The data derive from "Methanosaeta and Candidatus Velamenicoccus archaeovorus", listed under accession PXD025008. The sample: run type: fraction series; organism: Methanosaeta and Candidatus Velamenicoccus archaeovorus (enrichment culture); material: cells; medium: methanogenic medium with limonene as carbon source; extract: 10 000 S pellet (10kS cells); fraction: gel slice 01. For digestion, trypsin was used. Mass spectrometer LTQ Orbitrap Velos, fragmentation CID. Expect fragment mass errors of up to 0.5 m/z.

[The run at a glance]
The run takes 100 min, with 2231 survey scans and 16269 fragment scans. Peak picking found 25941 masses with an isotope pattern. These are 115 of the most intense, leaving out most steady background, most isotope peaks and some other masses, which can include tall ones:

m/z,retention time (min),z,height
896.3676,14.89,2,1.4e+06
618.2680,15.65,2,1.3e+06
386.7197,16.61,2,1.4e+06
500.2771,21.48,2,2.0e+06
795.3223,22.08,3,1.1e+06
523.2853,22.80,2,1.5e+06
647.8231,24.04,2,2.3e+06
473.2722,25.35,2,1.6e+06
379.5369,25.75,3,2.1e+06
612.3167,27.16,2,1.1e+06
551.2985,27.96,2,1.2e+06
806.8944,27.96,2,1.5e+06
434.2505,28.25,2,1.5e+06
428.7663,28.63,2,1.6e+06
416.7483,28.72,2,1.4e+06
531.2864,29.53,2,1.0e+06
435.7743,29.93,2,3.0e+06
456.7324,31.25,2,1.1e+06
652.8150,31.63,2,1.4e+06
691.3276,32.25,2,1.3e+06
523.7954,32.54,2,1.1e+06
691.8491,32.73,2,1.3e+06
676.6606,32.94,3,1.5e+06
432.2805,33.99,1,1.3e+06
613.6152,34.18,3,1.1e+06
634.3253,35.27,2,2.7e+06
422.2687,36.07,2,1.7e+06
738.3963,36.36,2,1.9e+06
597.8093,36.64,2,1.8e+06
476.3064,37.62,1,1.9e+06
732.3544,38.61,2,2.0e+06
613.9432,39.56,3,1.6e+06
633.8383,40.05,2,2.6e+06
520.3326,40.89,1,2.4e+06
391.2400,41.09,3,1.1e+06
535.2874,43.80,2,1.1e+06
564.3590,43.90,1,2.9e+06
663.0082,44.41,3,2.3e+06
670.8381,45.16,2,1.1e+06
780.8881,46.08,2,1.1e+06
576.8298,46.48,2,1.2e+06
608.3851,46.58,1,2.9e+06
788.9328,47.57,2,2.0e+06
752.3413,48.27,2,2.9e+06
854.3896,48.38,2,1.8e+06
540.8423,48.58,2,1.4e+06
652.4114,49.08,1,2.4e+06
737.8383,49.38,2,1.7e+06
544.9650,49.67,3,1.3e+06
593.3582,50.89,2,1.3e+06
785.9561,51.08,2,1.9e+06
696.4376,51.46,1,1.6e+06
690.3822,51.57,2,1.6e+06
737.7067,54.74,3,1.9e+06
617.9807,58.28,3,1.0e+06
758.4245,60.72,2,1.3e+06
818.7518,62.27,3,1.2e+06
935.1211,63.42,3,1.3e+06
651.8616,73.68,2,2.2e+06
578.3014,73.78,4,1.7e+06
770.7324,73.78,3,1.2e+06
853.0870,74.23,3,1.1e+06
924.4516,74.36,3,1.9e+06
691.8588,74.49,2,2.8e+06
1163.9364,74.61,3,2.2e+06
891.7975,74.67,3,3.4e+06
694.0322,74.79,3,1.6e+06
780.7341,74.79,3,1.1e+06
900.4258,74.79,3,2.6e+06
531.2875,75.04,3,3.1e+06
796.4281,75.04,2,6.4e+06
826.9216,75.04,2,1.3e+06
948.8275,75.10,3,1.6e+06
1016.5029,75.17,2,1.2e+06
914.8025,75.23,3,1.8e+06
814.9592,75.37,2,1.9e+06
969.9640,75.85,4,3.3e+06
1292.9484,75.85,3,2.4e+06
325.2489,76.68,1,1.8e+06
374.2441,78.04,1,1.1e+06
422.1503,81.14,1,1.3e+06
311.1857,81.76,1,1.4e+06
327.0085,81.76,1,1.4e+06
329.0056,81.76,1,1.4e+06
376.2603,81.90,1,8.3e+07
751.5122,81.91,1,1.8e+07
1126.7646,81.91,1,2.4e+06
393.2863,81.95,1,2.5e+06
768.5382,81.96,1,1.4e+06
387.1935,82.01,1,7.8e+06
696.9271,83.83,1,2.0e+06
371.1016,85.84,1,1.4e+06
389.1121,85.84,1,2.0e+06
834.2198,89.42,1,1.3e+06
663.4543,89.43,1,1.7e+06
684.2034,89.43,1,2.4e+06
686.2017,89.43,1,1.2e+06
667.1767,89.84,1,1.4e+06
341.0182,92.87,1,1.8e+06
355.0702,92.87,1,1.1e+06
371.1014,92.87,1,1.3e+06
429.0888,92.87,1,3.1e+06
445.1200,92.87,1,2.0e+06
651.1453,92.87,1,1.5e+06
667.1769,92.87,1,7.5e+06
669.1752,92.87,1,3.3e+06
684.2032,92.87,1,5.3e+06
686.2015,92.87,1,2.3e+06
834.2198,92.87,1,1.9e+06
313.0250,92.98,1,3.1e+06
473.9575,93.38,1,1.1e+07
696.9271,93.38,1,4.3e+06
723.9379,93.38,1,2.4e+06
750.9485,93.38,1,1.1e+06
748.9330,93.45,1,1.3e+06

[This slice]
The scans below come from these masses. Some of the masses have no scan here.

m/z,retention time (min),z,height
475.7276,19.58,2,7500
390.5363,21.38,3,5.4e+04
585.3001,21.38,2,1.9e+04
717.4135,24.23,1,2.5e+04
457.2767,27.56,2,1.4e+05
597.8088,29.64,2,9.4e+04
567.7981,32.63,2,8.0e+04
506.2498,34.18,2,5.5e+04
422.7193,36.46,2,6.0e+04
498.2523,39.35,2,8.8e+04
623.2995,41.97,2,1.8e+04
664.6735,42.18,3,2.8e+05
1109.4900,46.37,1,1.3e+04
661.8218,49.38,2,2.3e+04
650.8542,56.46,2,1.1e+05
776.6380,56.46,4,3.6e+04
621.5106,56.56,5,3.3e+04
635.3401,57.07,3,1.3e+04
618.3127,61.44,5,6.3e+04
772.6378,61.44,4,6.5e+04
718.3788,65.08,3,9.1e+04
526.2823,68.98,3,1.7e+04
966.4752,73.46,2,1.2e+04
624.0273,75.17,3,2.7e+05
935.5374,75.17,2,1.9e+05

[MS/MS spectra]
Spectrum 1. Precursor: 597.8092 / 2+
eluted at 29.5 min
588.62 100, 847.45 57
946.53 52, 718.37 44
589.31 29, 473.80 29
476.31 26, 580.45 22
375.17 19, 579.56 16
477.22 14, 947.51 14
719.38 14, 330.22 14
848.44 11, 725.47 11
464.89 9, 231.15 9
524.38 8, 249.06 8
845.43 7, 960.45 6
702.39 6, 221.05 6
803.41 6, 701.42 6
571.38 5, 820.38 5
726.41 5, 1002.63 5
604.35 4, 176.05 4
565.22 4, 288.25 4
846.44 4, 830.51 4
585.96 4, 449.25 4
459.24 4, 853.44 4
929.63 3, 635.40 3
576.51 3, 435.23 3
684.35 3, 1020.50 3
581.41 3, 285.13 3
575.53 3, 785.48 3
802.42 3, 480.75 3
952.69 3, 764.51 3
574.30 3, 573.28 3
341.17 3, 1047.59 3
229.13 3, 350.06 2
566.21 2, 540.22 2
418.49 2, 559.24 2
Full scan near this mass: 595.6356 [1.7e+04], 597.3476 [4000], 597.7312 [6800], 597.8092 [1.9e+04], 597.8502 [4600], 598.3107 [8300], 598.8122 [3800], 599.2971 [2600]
Top candidate: FTVENQTSIR
Estimated confidence: 99%
What each peak is:
p-H2O++: 588.62
y7: 847.45
y8: 946.53
y6: 718.37
y8++: 473.80
y4: 476.31
y3: 375.17
b4: 477.22
y8 13C: 947.51
b6: 719.38
b3-H2O: 330.22
y7 13C: 848.44
y8-H2O++: 464.89
b2-H2O: 231.15
y9++: 524.38
b2: 249.06
b6-NH3: 702.39
a2: 221.05
b7-NH3: 803.41
b7: 820.38
y5: 604.35
y2: 288.25
a4: 449.25
b9: 1020.50
b7-H2O: 802.42
b5-NH3: 574.30
b5-H2O: 573.28
y9: 1047.59

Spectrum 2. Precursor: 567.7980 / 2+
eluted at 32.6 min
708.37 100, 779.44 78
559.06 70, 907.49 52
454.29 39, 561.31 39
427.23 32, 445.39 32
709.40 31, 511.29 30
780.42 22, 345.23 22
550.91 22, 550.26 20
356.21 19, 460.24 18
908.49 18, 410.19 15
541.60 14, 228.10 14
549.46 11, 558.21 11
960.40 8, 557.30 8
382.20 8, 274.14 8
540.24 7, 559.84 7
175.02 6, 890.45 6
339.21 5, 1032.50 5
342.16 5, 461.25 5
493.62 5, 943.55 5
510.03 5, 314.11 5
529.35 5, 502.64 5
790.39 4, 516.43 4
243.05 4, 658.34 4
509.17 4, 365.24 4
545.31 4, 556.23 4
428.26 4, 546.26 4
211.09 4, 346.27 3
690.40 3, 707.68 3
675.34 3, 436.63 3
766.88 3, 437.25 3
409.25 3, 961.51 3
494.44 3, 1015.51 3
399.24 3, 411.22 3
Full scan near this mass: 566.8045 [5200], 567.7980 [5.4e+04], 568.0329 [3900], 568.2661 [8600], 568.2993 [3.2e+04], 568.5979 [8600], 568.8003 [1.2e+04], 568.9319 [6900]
Top candidate: LNQAFTDAVR
Estimated confidence: 99%
What each peak is:
y6: 708.37
y7: 779.44
p-H2O++: 559.06
y8: 907.49
y8++: 454.29
y5: 561.31
b4: 427.23
y8-H2O++: 445.39
y6 13C: 709.40
y9++: 511.29
y7 13C: 780.42
y3: 345.23
b3: 356.21
y4: 460.24
y8 13C: 908.49
b4-NH3: 410.19
b2: 228.10
b9: 960.40
b5-NH3: 557.30
y2: 274.14
y1: 175.02
y8-NH3: 890.45
b3-NH3: 339.21
y4 13C: 461.25
b9-NH3: 943.55
b7: 790.39
b6-NH3: 658.34
b5-H2O: 556.23
b4 13C: 428.26
b2-NH3: 211.09
y6-H2O: 690.40
b6: 675.34
b4-H2O: 409.25
b9 13C: 961.51
a4: 399.24
b4-NH3 13C: 411.22

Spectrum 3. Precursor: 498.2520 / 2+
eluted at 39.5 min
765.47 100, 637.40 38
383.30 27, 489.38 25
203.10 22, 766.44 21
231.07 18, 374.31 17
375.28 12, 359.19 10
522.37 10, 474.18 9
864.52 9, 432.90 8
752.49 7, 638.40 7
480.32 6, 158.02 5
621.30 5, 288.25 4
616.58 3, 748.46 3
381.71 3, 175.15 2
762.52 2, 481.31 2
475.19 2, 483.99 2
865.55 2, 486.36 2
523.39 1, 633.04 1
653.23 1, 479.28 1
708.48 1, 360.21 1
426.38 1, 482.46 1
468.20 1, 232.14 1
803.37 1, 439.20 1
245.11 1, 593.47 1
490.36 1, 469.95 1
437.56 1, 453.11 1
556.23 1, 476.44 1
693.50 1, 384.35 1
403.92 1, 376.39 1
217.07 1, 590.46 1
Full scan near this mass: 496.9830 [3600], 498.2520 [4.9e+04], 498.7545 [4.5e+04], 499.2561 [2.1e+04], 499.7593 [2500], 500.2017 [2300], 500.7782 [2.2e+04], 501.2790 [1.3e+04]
Top candidate: MVQDFSLR
Estimated confidence: 99%
What each peak is:
y6: 765.47
y5: 637.40
y6++: 383.30
p-H2O++: 489.38
a2: 203.10
y6 13C: 766.44
b2: 231.07
y6-H2O++: 374.31
y3: 375.28
b3: 359.19
y4: 522.37
b4: 474.18
y7: 864.52
y7++: 432.90
y5 13C: 638.40
y1-NH3: 158.02
b5: 621.30
y2: 288.25
y6-NH3: 748.46
y1: 175.15
b4 13C: 475.19
y7 13C: 865.55
y4 13C: 523.39
b3 13C: 360.21
y3 13C: 376.39

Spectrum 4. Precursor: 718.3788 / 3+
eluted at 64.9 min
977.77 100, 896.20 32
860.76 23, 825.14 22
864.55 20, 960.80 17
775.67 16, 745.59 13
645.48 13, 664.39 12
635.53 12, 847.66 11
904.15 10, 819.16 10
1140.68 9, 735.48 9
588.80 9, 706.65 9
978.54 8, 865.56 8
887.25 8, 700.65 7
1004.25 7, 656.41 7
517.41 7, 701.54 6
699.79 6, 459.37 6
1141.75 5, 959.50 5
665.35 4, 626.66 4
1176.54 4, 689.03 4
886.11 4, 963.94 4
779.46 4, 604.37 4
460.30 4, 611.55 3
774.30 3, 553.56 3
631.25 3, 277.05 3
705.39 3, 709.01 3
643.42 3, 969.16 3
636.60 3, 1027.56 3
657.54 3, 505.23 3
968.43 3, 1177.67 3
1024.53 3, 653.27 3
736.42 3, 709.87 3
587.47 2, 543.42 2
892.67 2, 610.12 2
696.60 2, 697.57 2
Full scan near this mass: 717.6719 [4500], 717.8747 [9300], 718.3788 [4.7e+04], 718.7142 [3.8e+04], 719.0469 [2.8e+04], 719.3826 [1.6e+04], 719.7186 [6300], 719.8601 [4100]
Top candidate: AQYAAVTDREAIEAFGLLSK
Estimated confidence: 99%
What each peak is:
y18++ or y9: 977.77
y17++: 896.20
y16++: 860.76
y15++: 825.14
y8: 864.55
b18++: 960.80
y14++: 775.67
b14++: 745.59
b12++: 645.48
y6: 664.39
b16++: 847.66
b17++: 904.15
b15++: 819.16
y7: 735.48
b11++: 588.80
y8 13C: 865.56
b19++: 1004.25
y5: 517.41
y6 13C: 665.35
b11: 1176.54
b6: 604.37
b7: 705.39
b5: 505.23

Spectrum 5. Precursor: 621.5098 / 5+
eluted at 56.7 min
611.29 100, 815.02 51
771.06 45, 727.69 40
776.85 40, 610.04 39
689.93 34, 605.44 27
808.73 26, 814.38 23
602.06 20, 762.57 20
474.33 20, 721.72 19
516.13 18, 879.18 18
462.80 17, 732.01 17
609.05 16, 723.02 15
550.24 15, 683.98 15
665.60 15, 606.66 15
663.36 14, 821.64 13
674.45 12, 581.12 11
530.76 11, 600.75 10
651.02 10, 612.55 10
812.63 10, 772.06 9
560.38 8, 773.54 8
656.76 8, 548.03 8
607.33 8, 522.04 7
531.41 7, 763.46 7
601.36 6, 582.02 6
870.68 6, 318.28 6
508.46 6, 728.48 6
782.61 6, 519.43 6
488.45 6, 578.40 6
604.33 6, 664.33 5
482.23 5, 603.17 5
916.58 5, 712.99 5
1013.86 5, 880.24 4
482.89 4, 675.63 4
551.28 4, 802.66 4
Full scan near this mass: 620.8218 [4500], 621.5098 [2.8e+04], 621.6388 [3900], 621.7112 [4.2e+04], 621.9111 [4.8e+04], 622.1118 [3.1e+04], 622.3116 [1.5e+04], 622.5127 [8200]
Top candidate: DRDYINM[+15.9949]IVHPAVTDEGTLIENRYPR
Estimated confidence: 99%
What each peak is:
y16+++: 611.29
b13++: 771.06
y19+++: 727.69
y20+++: 776.85
y10++: 610.04
y18+++: 689.93
y7++: 474.33
b15++: 879.18
b7++: 462.80
y12++: 732.01
b4: 550.24
b5: 663.36
b14++: 821.64
y11++: 674.45
y8++: 530.76
b14-H2O++: 812.63
y13++: 782.61
b8++: 519.43
b5 13C: 664.33
b4 13C: 551.28

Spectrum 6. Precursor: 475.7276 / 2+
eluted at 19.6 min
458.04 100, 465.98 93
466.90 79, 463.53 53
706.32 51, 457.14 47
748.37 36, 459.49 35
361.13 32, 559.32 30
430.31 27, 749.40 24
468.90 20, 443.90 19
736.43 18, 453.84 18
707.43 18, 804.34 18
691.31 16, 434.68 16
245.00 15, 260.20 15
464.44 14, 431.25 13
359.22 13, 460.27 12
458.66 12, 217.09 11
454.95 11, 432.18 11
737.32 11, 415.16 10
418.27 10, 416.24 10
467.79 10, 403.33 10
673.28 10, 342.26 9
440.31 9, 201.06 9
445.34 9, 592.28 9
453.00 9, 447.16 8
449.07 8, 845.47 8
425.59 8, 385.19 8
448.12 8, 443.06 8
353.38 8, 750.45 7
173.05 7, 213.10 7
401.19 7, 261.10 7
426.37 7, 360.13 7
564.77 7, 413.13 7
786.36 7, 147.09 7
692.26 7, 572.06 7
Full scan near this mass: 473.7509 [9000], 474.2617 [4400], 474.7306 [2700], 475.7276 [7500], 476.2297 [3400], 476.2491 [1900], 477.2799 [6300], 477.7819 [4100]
Top candidate: DEM[+15.9949]EAVIK
Estimated confidence: 98%
What each peak is:
y6: 706.32
y5: 559.32
y4: 430.31
y6 13C: 707.43
b7: 804.34
b6: 691.31
b2: 245.00
y2: 260.20
y3: 359.22
a2: 217.09
y7++: 418.27
b6-H2O: 673.28
y3-NH3: 342.26
b5: 592.28
b7-H2O: 786.36
y1: 147.09
b6 13C: 692.26

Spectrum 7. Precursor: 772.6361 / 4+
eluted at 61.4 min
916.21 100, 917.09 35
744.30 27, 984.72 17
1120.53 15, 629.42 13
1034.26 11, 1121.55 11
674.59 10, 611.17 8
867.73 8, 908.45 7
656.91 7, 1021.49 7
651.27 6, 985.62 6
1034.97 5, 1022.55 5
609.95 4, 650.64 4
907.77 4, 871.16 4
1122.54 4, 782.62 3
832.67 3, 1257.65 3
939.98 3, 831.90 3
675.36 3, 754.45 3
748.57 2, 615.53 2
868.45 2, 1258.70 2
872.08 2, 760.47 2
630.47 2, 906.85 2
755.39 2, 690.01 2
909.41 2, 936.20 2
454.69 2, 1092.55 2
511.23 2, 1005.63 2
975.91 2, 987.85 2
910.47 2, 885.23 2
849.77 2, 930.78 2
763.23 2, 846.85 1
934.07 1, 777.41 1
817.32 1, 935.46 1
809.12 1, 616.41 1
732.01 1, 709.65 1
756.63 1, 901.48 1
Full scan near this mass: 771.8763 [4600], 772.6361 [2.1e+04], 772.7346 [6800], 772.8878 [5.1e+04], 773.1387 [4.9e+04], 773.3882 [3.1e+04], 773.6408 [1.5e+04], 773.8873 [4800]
Against scan 5, this peptide measures about 16.00 Da lighter. Recurring here: scan 5's y10++, y11++ and y13++. Moved by the same mass, divided by the ion's charge: that scan's b15++ to 871.16.
Top candidate: DRDYINMIVHPAVTDEGTLIENRYPR
Estimated confidence: 99%
What each peak is:
y16++: 916.21
y17++: 984.72
b9: 1120.53
b10++: 629.42
y18++: 1034.26
b9 13C: 1121.55
y11++: 674.59
y15++: 867.73
b7: 908.45
b8: 1021.49
b8 13C: 1022.55
y10++: 609.95
b15++: 871.16
y13++: 782.62
b10: 1257.65
y14++: 831.90
b10 13C: 1258.70
b7 13C: 909.41

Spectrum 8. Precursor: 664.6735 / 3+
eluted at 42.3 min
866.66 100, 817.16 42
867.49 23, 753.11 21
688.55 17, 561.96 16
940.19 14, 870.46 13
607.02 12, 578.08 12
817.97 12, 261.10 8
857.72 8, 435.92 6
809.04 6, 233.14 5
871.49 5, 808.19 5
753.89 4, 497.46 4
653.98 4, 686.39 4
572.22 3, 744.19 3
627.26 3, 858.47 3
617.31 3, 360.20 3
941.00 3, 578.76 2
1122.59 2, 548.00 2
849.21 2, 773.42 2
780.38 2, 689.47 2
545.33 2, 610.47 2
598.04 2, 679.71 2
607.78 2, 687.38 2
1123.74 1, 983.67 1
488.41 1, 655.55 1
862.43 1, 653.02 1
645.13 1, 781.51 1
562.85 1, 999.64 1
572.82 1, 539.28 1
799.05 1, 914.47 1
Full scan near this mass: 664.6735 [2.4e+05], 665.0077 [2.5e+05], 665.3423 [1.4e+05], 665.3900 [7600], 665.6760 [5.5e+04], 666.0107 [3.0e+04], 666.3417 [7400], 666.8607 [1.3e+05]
Top candidate: IFVQEYGREPSPEEIAK
Estimated confidence: 99%
What each peak is:
y15++: 866.66
y14++: 817.16
y13++: 753.11
y12++: 688.55
b9++: 561.96
y16++: 940.19
y8: 870.46
y11++: 607.02
y15+++ or y10++: 578.08
b2: 261.10
y15-H2O++: 857.72
y8++: 435.92
a2: 233.14
y8 13C: 871.49
b8++: 497.46
b11++: 653.98
y6: 686.39
y16+++: 627.26
b5: 617.31
b3: 360.20
b9: 1122.59
y7: 773.42
b6: 780.38
y6 13C: 687.38
b9 13C: 1123.74
b6 13C: 781.51

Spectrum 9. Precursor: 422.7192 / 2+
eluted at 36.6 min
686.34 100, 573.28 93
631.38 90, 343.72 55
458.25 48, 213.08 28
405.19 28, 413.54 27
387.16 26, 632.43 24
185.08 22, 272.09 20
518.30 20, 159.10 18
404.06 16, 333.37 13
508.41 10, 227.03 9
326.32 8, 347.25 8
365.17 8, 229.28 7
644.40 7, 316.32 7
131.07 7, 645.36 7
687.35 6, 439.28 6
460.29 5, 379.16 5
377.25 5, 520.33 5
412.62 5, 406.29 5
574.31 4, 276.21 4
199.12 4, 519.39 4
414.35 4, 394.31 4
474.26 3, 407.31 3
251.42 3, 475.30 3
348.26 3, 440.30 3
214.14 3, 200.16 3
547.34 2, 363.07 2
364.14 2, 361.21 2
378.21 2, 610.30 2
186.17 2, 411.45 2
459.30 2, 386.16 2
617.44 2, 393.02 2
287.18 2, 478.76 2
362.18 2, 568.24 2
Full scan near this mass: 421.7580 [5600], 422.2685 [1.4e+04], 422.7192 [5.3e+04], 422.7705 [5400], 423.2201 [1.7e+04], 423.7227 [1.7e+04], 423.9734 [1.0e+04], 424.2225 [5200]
Top candidate: SAIDPWR
Estimated confidence: 85%
What each peak is:
y5: 686.34
y4: 573.28
y5++: 343.72
y3: 458.25
p-H2O++: 413.54
b4: 387.16
b3: 272.09
a2: 131.07
y5 13C: 687.35
y4 13C: 574.31
y2: 361.21
y3 13C: 459.30

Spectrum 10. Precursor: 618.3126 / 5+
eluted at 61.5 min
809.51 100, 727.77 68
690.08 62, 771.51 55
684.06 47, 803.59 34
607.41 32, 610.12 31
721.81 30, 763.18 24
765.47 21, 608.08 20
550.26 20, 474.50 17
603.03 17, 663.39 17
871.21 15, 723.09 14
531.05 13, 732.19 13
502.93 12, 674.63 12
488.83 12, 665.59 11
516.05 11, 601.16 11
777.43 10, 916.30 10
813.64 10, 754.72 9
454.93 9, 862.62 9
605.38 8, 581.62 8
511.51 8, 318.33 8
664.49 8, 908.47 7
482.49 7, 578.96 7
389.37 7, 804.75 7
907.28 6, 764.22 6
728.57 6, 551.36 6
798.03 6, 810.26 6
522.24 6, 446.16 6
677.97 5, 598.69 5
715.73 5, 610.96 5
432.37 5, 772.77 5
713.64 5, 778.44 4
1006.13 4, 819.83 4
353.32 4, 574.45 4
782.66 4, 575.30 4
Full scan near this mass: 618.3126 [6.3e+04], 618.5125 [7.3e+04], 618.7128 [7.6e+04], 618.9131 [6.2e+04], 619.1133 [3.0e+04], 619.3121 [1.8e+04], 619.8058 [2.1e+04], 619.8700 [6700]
The same neutral mass as scan 7, at another charge and at about the same time. Shared peaks include scan 7's b7, b15++, y10++, y11++, y13++ and y16++.
Top candidate: DRDYINMIVHPAVTDEGTLIENRYPR
Estimated confidence: 99%
What each peak is:
y21+++: 809.51
y19+++: 727.77
y18+++: 690.08
y20+++: 771.51
y10++: 610.12
b13++: 763.18
b4: 550.26
y7++: 474.50
b5: 663.39
b15++: 871.21
y8++: 531.05
y12++: 732.19
y11++: 674.63
b6: 777.43
y16++: 916.30
b14++: 813.64
b7++: 454.93
b5 13C: 664.49
b7: 908.47
b4 13C: 551.36
b6 13C: 778.44
y13++: 782.66

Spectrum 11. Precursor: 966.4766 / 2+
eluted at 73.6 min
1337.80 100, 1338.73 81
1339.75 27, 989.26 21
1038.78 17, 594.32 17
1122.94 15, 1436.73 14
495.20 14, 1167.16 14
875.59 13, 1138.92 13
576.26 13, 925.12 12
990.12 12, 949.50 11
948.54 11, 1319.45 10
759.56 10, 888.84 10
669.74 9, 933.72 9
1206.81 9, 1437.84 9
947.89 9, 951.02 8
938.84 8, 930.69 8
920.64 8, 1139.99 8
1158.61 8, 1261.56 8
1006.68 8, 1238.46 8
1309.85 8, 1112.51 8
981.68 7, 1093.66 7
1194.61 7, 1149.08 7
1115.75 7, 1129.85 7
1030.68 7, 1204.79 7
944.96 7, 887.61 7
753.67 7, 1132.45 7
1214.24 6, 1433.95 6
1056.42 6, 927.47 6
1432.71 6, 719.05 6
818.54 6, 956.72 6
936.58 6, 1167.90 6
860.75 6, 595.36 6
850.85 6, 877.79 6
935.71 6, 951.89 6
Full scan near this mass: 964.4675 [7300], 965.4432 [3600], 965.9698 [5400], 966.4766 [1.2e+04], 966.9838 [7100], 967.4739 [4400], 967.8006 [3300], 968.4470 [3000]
Top candidate: TMYVVPFSMGPVGSPFSK as its M+1 isotope
Estimated confidence: 90%
What each peak is:
y13: 1337.80
y13 13C: 1338.73
b5: 594.32
y14: 1436.73
b4: 495.20
y9: 875.59
b5-H2O: 576.26
y15-H2O++: 759.56
y13++: 669.74
y14 13C: 1437.84
y10: 1006.68
y11: 1093.66
b9: 1056.42
y14++: 719.05
y8: 818.54
b5 13C: 595.36

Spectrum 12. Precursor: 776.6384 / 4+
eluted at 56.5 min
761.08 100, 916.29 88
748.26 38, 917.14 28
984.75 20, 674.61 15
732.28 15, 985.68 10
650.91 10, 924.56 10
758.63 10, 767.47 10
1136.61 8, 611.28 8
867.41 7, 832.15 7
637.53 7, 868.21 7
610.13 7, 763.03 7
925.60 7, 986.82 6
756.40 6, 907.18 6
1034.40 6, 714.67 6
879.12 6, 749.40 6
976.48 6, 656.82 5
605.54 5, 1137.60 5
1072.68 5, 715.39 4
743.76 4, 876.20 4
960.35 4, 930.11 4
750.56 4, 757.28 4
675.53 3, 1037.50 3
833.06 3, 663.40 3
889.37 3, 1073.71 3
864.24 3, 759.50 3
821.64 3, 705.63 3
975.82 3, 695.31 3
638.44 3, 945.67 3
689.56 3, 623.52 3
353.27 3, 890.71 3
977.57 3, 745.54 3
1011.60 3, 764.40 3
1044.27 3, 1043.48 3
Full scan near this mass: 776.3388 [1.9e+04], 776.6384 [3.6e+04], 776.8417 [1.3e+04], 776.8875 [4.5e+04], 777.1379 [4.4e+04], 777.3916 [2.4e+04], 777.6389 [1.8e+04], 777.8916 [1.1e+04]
The same neutral mass as scan 5, in a different charge state and at about the same time. The peaks in common include scan 5's b5, y11++ and y12++.
Top candidate: DRDYINM[+15.9949]IVHPAVTDEGTLIENRYPR
Estimated confidence: 99%
What each peak is:
y16++: 916.29
y17++: 984.75
y11++: 674.61
y12++: 732.28
y17-H2O+++: 650.91
b7: 924.56
b9: 1136.61
y15++: 867.41
b7 13C: 925.60
b9 13C: 1137.60
b8: 1037.50
b5: 663.40

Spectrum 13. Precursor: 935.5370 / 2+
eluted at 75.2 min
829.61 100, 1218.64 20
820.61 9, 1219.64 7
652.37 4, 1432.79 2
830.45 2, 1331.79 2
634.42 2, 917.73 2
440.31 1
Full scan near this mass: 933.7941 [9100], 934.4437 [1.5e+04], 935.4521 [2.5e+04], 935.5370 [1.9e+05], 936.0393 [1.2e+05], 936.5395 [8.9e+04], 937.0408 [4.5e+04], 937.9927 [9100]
Top candidate: IVPQTLPDLEYLLLSR
Estimated confidence: 90%
What each peak is:
y14++: 829.61
y10: 1218.64
y14-H2O++: 820.61
y10 13C: 1219.64
b6: 652.37
y12: 1432.79
y11: 1331.79
b6-H2O: 634.42

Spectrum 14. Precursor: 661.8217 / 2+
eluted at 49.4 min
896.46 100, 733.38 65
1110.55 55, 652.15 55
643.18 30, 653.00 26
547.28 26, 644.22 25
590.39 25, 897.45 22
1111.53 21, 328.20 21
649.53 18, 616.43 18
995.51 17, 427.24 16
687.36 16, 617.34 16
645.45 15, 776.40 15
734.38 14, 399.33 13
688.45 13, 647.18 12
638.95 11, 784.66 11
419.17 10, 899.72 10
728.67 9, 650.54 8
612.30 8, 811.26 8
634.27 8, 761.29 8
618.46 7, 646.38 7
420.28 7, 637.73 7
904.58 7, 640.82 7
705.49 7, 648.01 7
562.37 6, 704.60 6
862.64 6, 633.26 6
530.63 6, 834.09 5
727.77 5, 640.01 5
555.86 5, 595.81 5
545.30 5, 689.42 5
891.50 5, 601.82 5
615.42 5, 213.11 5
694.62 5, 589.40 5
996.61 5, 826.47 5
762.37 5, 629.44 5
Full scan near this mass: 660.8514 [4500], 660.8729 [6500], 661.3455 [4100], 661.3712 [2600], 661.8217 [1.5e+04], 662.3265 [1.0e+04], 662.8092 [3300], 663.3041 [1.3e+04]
Top candidate: VLDVYWQEDR
Estimated confidence: 99%
What each peak is:
y6: 896.46
y5: 733.38
y8: 1110.55
y4: 547.28
b5: 590.39
y6 13C: 897.45
y8 13C: 1111.53
b3: 328.20
y7: 995.51
b4: 427.24
b6: 776.40
y5 13C: 734.38
a4: 399.33
y3: 419.17
y9++: 612.30
b7: 904.58
a5: 562.37
y8++: 555.86
b2: 213.11
y7 13C: 996.61

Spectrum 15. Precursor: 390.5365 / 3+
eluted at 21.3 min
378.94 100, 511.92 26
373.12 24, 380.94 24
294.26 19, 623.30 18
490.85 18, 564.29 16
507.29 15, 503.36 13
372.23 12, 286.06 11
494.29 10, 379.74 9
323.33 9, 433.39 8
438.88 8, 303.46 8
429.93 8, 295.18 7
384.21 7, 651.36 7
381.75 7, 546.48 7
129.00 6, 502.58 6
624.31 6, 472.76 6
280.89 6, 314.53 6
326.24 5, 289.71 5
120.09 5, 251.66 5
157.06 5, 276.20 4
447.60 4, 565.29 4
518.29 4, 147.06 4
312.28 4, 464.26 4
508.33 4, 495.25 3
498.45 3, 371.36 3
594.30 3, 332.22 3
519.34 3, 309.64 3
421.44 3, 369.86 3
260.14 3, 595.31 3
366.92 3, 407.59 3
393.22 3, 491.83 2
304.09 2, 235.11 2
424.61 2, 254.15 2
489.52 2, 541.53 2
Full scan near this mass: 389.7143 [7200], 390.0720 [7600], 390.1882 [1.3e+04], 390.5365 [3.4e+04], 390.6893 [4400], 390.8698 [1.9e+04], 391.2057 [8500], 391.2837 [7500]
Top candidate: FKDQSGNVFK
Estimated confidence: 99%
What each peak is:
y9++: 511.92
b3-H2O: 373.12
y2: 294.26
y5: 564.29
y4: 507.29
b6-H2O++: 323.33
b8++ or y8-H2O++: 438.88
y6: 651.36
y5 13C: 565.29
y1: 147.06
y4 13C: 508.33
y3: 393.22

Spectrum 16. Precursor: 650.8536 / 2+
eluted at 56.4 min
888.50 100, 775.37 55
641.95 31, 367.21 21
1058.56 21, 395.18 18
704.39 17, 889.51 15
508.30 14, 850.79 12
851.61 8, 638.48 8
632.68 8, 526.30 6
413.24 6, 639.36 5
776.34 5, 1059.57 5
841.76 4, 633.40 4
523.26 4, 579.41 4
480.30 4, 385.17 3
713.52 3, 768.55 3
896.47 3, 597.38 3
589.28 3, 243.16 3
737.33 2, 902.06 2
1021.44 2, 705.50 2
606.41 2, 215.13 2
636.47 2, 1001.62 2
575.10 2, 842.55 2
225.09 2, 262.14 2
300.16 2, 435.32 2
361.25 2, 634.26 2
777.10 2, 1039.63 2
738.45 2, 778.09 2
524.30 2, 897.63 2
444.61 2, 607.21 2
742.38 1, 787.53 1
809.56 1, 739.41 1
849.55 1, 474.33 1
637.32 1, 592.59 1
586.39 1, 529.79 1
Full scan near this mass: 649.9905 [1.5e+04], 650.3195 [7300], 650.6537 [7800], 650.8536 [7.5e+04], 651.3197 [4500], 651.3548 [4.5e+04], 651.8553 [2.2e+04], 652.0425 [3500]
Top candidate: EIGIIADDLVDK
Estimated confidence: 99%
What each peak is:
y8: 888.50
y7: 775.37
p-H2O++: 641.95
y10: 1058.56
b4-H2O: 395.18
y6: 704.39
y8 13C: 889.51
b5-H2O: 508.30
b5: 526.30
b4: 413.24
y7 13C: 776.34
y10 13C: 1059.57
b6-H2O: 579.41
a4: 385.17
b6: 597.38
y5: 589.28
b2: 243.16
y6 13C: 705.50
a2: 215.13
y9: 1001.62
y2: 262.14
y4: 474.33

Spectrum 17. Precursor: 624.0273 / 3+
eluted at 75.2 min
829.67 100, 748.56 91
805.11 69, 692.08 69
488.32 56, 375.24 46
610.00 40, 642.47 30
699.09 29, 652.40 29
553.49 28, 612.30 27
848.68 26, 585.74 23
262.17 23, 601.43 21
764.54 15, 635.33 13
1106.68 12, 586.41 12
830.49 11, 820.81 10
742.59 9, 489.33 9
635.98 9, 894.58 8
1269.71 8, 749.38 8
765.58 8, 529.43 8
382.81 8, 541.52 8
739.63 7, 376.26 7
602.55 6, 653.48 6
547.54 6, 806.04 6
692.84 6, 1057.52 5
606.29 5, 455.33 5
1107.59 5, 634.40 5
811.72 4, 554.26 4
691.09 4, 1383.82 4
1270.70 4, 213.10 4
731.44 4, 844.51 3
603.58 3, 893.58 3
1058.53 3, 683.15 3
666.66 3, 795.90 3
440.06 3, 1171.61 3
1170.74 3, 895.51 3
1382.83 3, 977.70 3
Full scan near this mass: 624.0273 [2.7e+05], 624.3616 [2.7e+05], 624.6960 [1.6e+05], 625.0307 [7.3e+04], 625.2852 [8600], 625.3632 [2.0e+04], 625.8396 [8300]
Top candidate: IVPQTLPDLEYLLLSR
Estimated confidence: 99%
What each peak is:
y14++: 829.67
b13++: 748.56
b14++: 805.11
b12++: 692.08
y4: 488.32
y3: 375.24
y10++: 610.00
b6: 652.40
b15++: 848.68
y2: 262.17
y5: 601.43
y6: 764.54
b11++ or b6-NH3: 635.33
b10: 1106.68
b11: 1269.71
y6 13C: 765.58
y6++: 382.81
b13-H2O++: 739.63
y3 13C: 376.26
y5 13C: 602.55
b6 13C: 653.48
b10 13C: 1107.59
b6-H2O: 634.40
b11 13C: 1270.70
b2: 213.10
b7-H2O: 731.44
y7: 893.58
y11++: 666.66
b12: 1382.83
b9: 977.70

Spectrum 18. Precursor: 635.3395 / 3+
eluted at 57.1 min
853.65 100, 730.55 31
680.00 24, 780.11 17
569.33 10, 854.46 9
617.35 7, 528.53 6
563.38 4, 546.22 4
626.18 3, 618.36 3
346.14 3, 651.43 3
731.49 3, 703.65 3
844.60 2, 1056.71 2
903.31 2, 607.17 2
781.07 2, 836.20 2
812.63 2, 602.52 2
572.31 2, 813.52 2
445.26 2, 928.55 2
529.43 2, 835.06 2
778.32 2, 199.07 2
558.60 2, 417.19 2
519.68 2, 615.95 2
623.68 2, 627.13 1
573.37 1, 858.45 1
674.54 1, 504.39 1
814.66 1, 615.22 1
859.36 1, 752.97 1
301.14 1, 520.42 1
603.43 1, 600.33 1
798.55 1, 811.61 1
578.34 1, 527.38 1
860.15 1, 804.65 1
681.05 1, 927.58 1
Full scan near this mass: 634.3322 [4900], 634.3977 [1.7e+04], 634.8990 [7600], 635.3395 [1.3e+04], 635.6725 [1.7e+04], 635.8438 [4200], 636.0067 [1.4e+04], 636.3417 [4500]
Top candidate: VVFVTGADGFIGSHLTQR
Estimated confidence: 99%
What each peak is:
y16++: 853.65
y14++: 730.55
y13++: 680.00
y15++: 780.11
y16+++: 569.33
b5: 546.22
b13++: 626.18
b3: 346.14
y12++: 651.43
y16-H2O++: 844.60
y17++: 903.31

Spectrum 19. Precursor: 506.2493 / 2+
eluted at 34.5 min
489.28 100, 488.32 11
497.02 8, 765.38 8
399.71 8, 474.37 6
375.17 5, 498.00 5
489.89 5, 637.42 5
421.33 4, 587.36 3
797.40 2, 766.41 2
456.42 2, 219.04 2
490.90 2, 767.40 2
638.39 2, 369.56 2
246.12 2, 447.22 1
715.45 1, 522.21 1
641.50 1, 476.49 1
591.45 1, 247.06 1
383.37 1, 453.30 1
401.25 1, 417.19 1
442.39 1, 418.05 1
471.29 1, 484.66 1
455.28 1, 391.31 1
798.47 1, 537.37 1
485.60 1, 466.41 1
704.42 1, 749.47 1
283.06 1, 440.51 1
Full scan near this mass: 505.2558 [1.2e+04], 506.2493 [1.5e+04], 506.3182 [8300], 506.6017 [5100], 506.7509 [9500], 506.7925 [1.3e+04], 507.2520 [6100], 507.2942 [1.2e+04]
Top candidate: M[+15.9949]VQDFSLR
Estimated confidence: 90%
What each peak is:
y6: 765.38
y6 13C: 766.41
a2: 219.04

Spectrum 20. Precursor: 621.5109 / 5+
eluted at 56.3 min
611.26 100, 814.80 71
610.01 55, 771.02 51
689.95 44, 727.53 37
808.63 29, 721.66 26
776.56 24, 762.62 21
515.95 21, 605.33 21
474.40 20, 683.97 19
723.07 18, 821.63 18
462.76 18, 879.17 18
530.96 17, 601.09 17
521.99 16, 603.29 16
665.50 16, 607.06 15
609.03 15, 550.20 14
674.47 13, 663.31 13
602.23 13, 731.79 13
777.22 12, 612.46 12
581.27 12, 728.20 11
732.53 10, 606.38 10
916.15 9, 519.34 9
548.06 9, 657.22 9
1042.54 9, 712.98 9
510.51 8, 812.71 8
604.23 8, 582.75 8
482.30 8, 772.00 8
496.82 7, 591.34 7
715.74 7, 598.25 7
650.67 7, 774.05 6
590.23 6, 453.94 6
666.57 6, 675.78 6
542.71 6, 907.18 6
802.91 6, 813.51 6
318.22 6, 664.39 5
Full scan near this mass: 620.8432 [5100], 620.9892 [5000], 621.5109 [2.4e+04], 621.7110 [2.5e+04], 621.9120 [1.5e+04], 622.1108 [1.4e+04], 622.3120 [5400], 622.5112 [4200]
Same precursor as scan 5 and at about the same time. The peaks in common include that scan's y7++, y8++, y10++, y11++, y16+++, y18+++, y19+++ and y20+++.
Top candidate: DRDYINM[+15.9949]IVHPAVTDEGTLIENRYPR
Estimated confidence: 99%
What each peak is:
y16+++: 611.26
y21+++: 814.80
y10++: 610.01
b13++: 771.02
y18+++: 689.95
y19+++: 727.53
y20+++: 776.56
y7++: 474.40
b14++: 821.63
b7++: 462.76
b15++: 879.17
y8++: 530.96
b4: 550.20
y11++: 674.47
b5: 663.31
b6: 777.22
y16++: 916.15
b8++: 519.34
y8-H2O: 1042.54
y4: 591.34
b5 13C: 664.39

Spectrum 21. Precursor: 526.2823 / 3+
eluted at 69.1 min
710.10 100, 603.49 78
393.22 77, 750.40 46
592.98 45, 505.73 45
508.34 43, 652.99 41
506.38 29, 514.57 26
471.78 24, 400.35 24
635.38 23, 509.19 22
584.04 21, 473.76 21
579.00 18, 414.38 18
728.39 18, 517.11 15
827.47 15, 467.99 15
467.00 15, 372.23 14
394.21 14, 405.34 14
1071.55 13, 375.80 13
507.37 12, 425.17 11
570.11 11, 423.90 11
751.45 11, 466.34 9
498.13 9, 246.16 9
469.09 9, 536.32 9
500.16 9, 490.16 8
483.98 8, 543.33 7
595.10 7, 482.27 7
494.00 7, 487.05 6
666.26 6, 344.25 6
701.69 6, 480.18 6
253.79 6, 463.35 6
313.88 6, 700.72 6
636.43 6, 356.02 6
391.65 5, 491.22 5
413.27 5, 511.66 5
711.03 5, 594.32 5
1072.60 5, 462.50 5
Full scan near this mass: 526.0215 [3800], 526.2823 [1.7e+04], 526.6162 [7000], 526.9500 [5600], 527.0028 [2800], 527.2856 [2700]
Top candidate: GTNVDKLVDEIFAR
Estimated confidence: 99%
What each peak is:
y12++: 710.10
y10++: 603.49
y3: 393.22
y6: 750.40
b11++: 592.98
y11++: 652.99
y4: 506.38
b9++: 471.78
y5: 635.38
b11-H2O++: 584.04
b8++: 414.38
b7: 728.39
b8: 827.47
b4: 372.23
y3 13C: 394.21
b8-H2O++: 405.34
b10: 1071.55
y6++: 375.80
y4 13C: 507.37
y7++: 425.17
y6 13C: 751.45
y2: 246.16
b10++: 536.32
y8++: 482.27
a4: 344.25
y4++: 253.79
y5 13C: 636.43
y10-H2O++: 594.32

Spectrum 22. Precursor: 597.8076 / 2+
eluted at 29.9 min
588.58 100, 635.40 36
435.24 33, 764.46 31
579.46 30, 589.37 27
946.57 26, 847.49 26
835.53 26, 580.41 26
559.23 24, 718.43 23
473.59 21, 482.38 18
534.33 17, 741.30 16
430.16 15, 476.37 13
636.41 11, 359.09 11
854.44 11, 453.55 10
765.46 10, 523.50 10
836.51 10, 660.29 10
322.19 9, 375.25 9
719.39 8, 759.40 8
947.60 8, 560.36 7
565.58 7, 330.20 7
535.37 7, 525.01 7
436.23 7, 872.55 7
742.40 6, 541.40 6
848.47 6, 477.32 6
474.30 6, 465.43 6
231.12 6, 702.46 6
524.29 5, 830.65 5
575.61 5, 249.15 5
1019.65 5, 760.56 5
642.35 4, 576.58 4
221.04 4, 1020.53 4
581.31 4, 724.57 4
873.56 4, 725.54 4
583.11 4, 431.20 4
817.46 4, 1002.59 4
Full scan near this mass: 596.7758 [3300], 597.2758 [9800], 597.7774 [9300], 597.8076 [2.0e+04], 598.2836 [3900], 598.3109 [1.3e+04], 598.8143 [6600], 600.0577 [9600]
Same precursor as scan 1 and at about the same time. The peaks in common include scan 1's b2, y3, y4, y6, y7 and y8.
Top candidate: FTVENQTSIR
Estimated confidence: 99%
What each peak is:
p-H2O++: 588.58
y8: 946.57
y7: 847.49
y6: 718.43
y4: 476.37
y3: 375.25
y8 13C: 947.60
b3-H2O: 330.20
y7 13C: 848.47
b2-H2O: 231.12
b6-NH3: 702.46
b2: 249.15
a2: 221.04
b9-H2O: 1002.59

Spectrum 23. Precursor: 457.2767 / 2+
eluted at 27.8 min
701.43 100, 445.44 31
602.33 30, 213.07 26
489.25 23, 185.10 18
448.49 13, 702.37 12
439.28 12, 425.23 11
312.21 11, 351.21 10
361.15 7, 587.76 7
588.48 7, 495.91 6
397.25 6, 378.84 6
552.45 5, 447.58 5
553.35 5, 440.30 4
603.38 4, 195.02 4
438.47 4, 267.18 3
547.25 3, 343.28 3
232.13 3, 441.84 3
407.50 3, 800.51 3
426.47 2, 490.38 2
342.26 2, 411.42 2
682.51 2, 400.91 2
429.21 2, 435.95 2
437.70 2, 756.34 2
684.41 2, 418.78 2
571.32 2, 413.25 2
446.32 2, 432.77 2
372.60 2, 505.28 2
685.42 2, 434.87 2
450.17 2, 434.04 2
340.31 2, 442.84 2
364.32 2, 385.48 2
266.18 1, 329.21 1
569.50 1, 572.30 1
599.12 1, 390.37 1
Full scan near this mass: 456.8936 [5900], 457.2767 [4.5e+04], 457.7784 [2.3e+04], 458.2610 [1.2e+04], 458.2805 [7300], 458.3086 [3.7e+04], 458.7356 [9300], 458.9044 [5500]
Top candidate: IVVLQEGR
Estimated confidence: 99%
What each peak is:
y6: 701.43
y5: 602.33
b2: 213.07
y4: 489.25
a2: 185.10
p-H2O++: 448.49
y6 13C: 702.37
b4: 425.23
b3: 312.21
y6++: 351.21
y3: 361.15
b5: 553.35
y5 13C: 603.38
y2: 232.13
y7: 800.51
y4 13C: 490.38
b6: 682.51

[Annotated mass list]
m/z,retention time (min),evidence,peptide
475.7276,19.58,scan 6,DEM[+15.9949]EAVIK
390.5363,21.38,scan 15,FKDQSGNVFK
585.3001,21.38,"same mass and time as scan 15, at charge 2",FKDQSGNVFK
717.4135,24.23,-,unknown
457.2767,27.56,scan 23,IVVLQEGR
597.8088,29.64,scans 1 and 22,FTVENQTSIR
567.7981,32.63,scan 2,LNQAFTDAVR
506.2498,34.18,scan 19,M[+15.9949]VQDFSLR
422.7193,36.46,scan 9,SAIDPWR
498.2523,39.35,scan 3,MVQDFSLR
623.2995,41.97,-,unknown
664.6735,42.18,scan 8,IFVQEYGREPSPEEIAK
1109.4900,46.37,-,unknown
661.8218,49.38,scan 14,VLDVYWQEDR
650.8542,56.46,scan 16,EIGIIADDLVDK
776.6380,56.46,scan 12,DRDYINM[+15.9949]IVHPAVTDEGTLIENRYPR
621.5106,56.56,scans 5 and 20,DRDYINM[+15.9949]IVHPAVTDEGTLIENRYPR
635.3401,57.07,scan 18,VVFVTGADGFIGSHLTQR
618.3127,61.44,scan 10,DRDYINMIVHPAVTDEGTLIENRYPR
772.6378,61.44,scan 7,DRDYINMIVHPAVTDEGTLIENRYPR
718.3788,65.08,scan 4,AQYAAVTDREAIEAFGLLSK
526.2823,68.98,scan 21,GTNVDKLVDEIFAR
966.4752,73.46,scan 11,TMYVVPFSMGPVGSPFSK as its M+1 isotope
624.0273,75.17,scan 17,IVPQTLPDLEYLLLSR
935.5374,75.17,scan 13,IVPQTLPDLEYLLLSR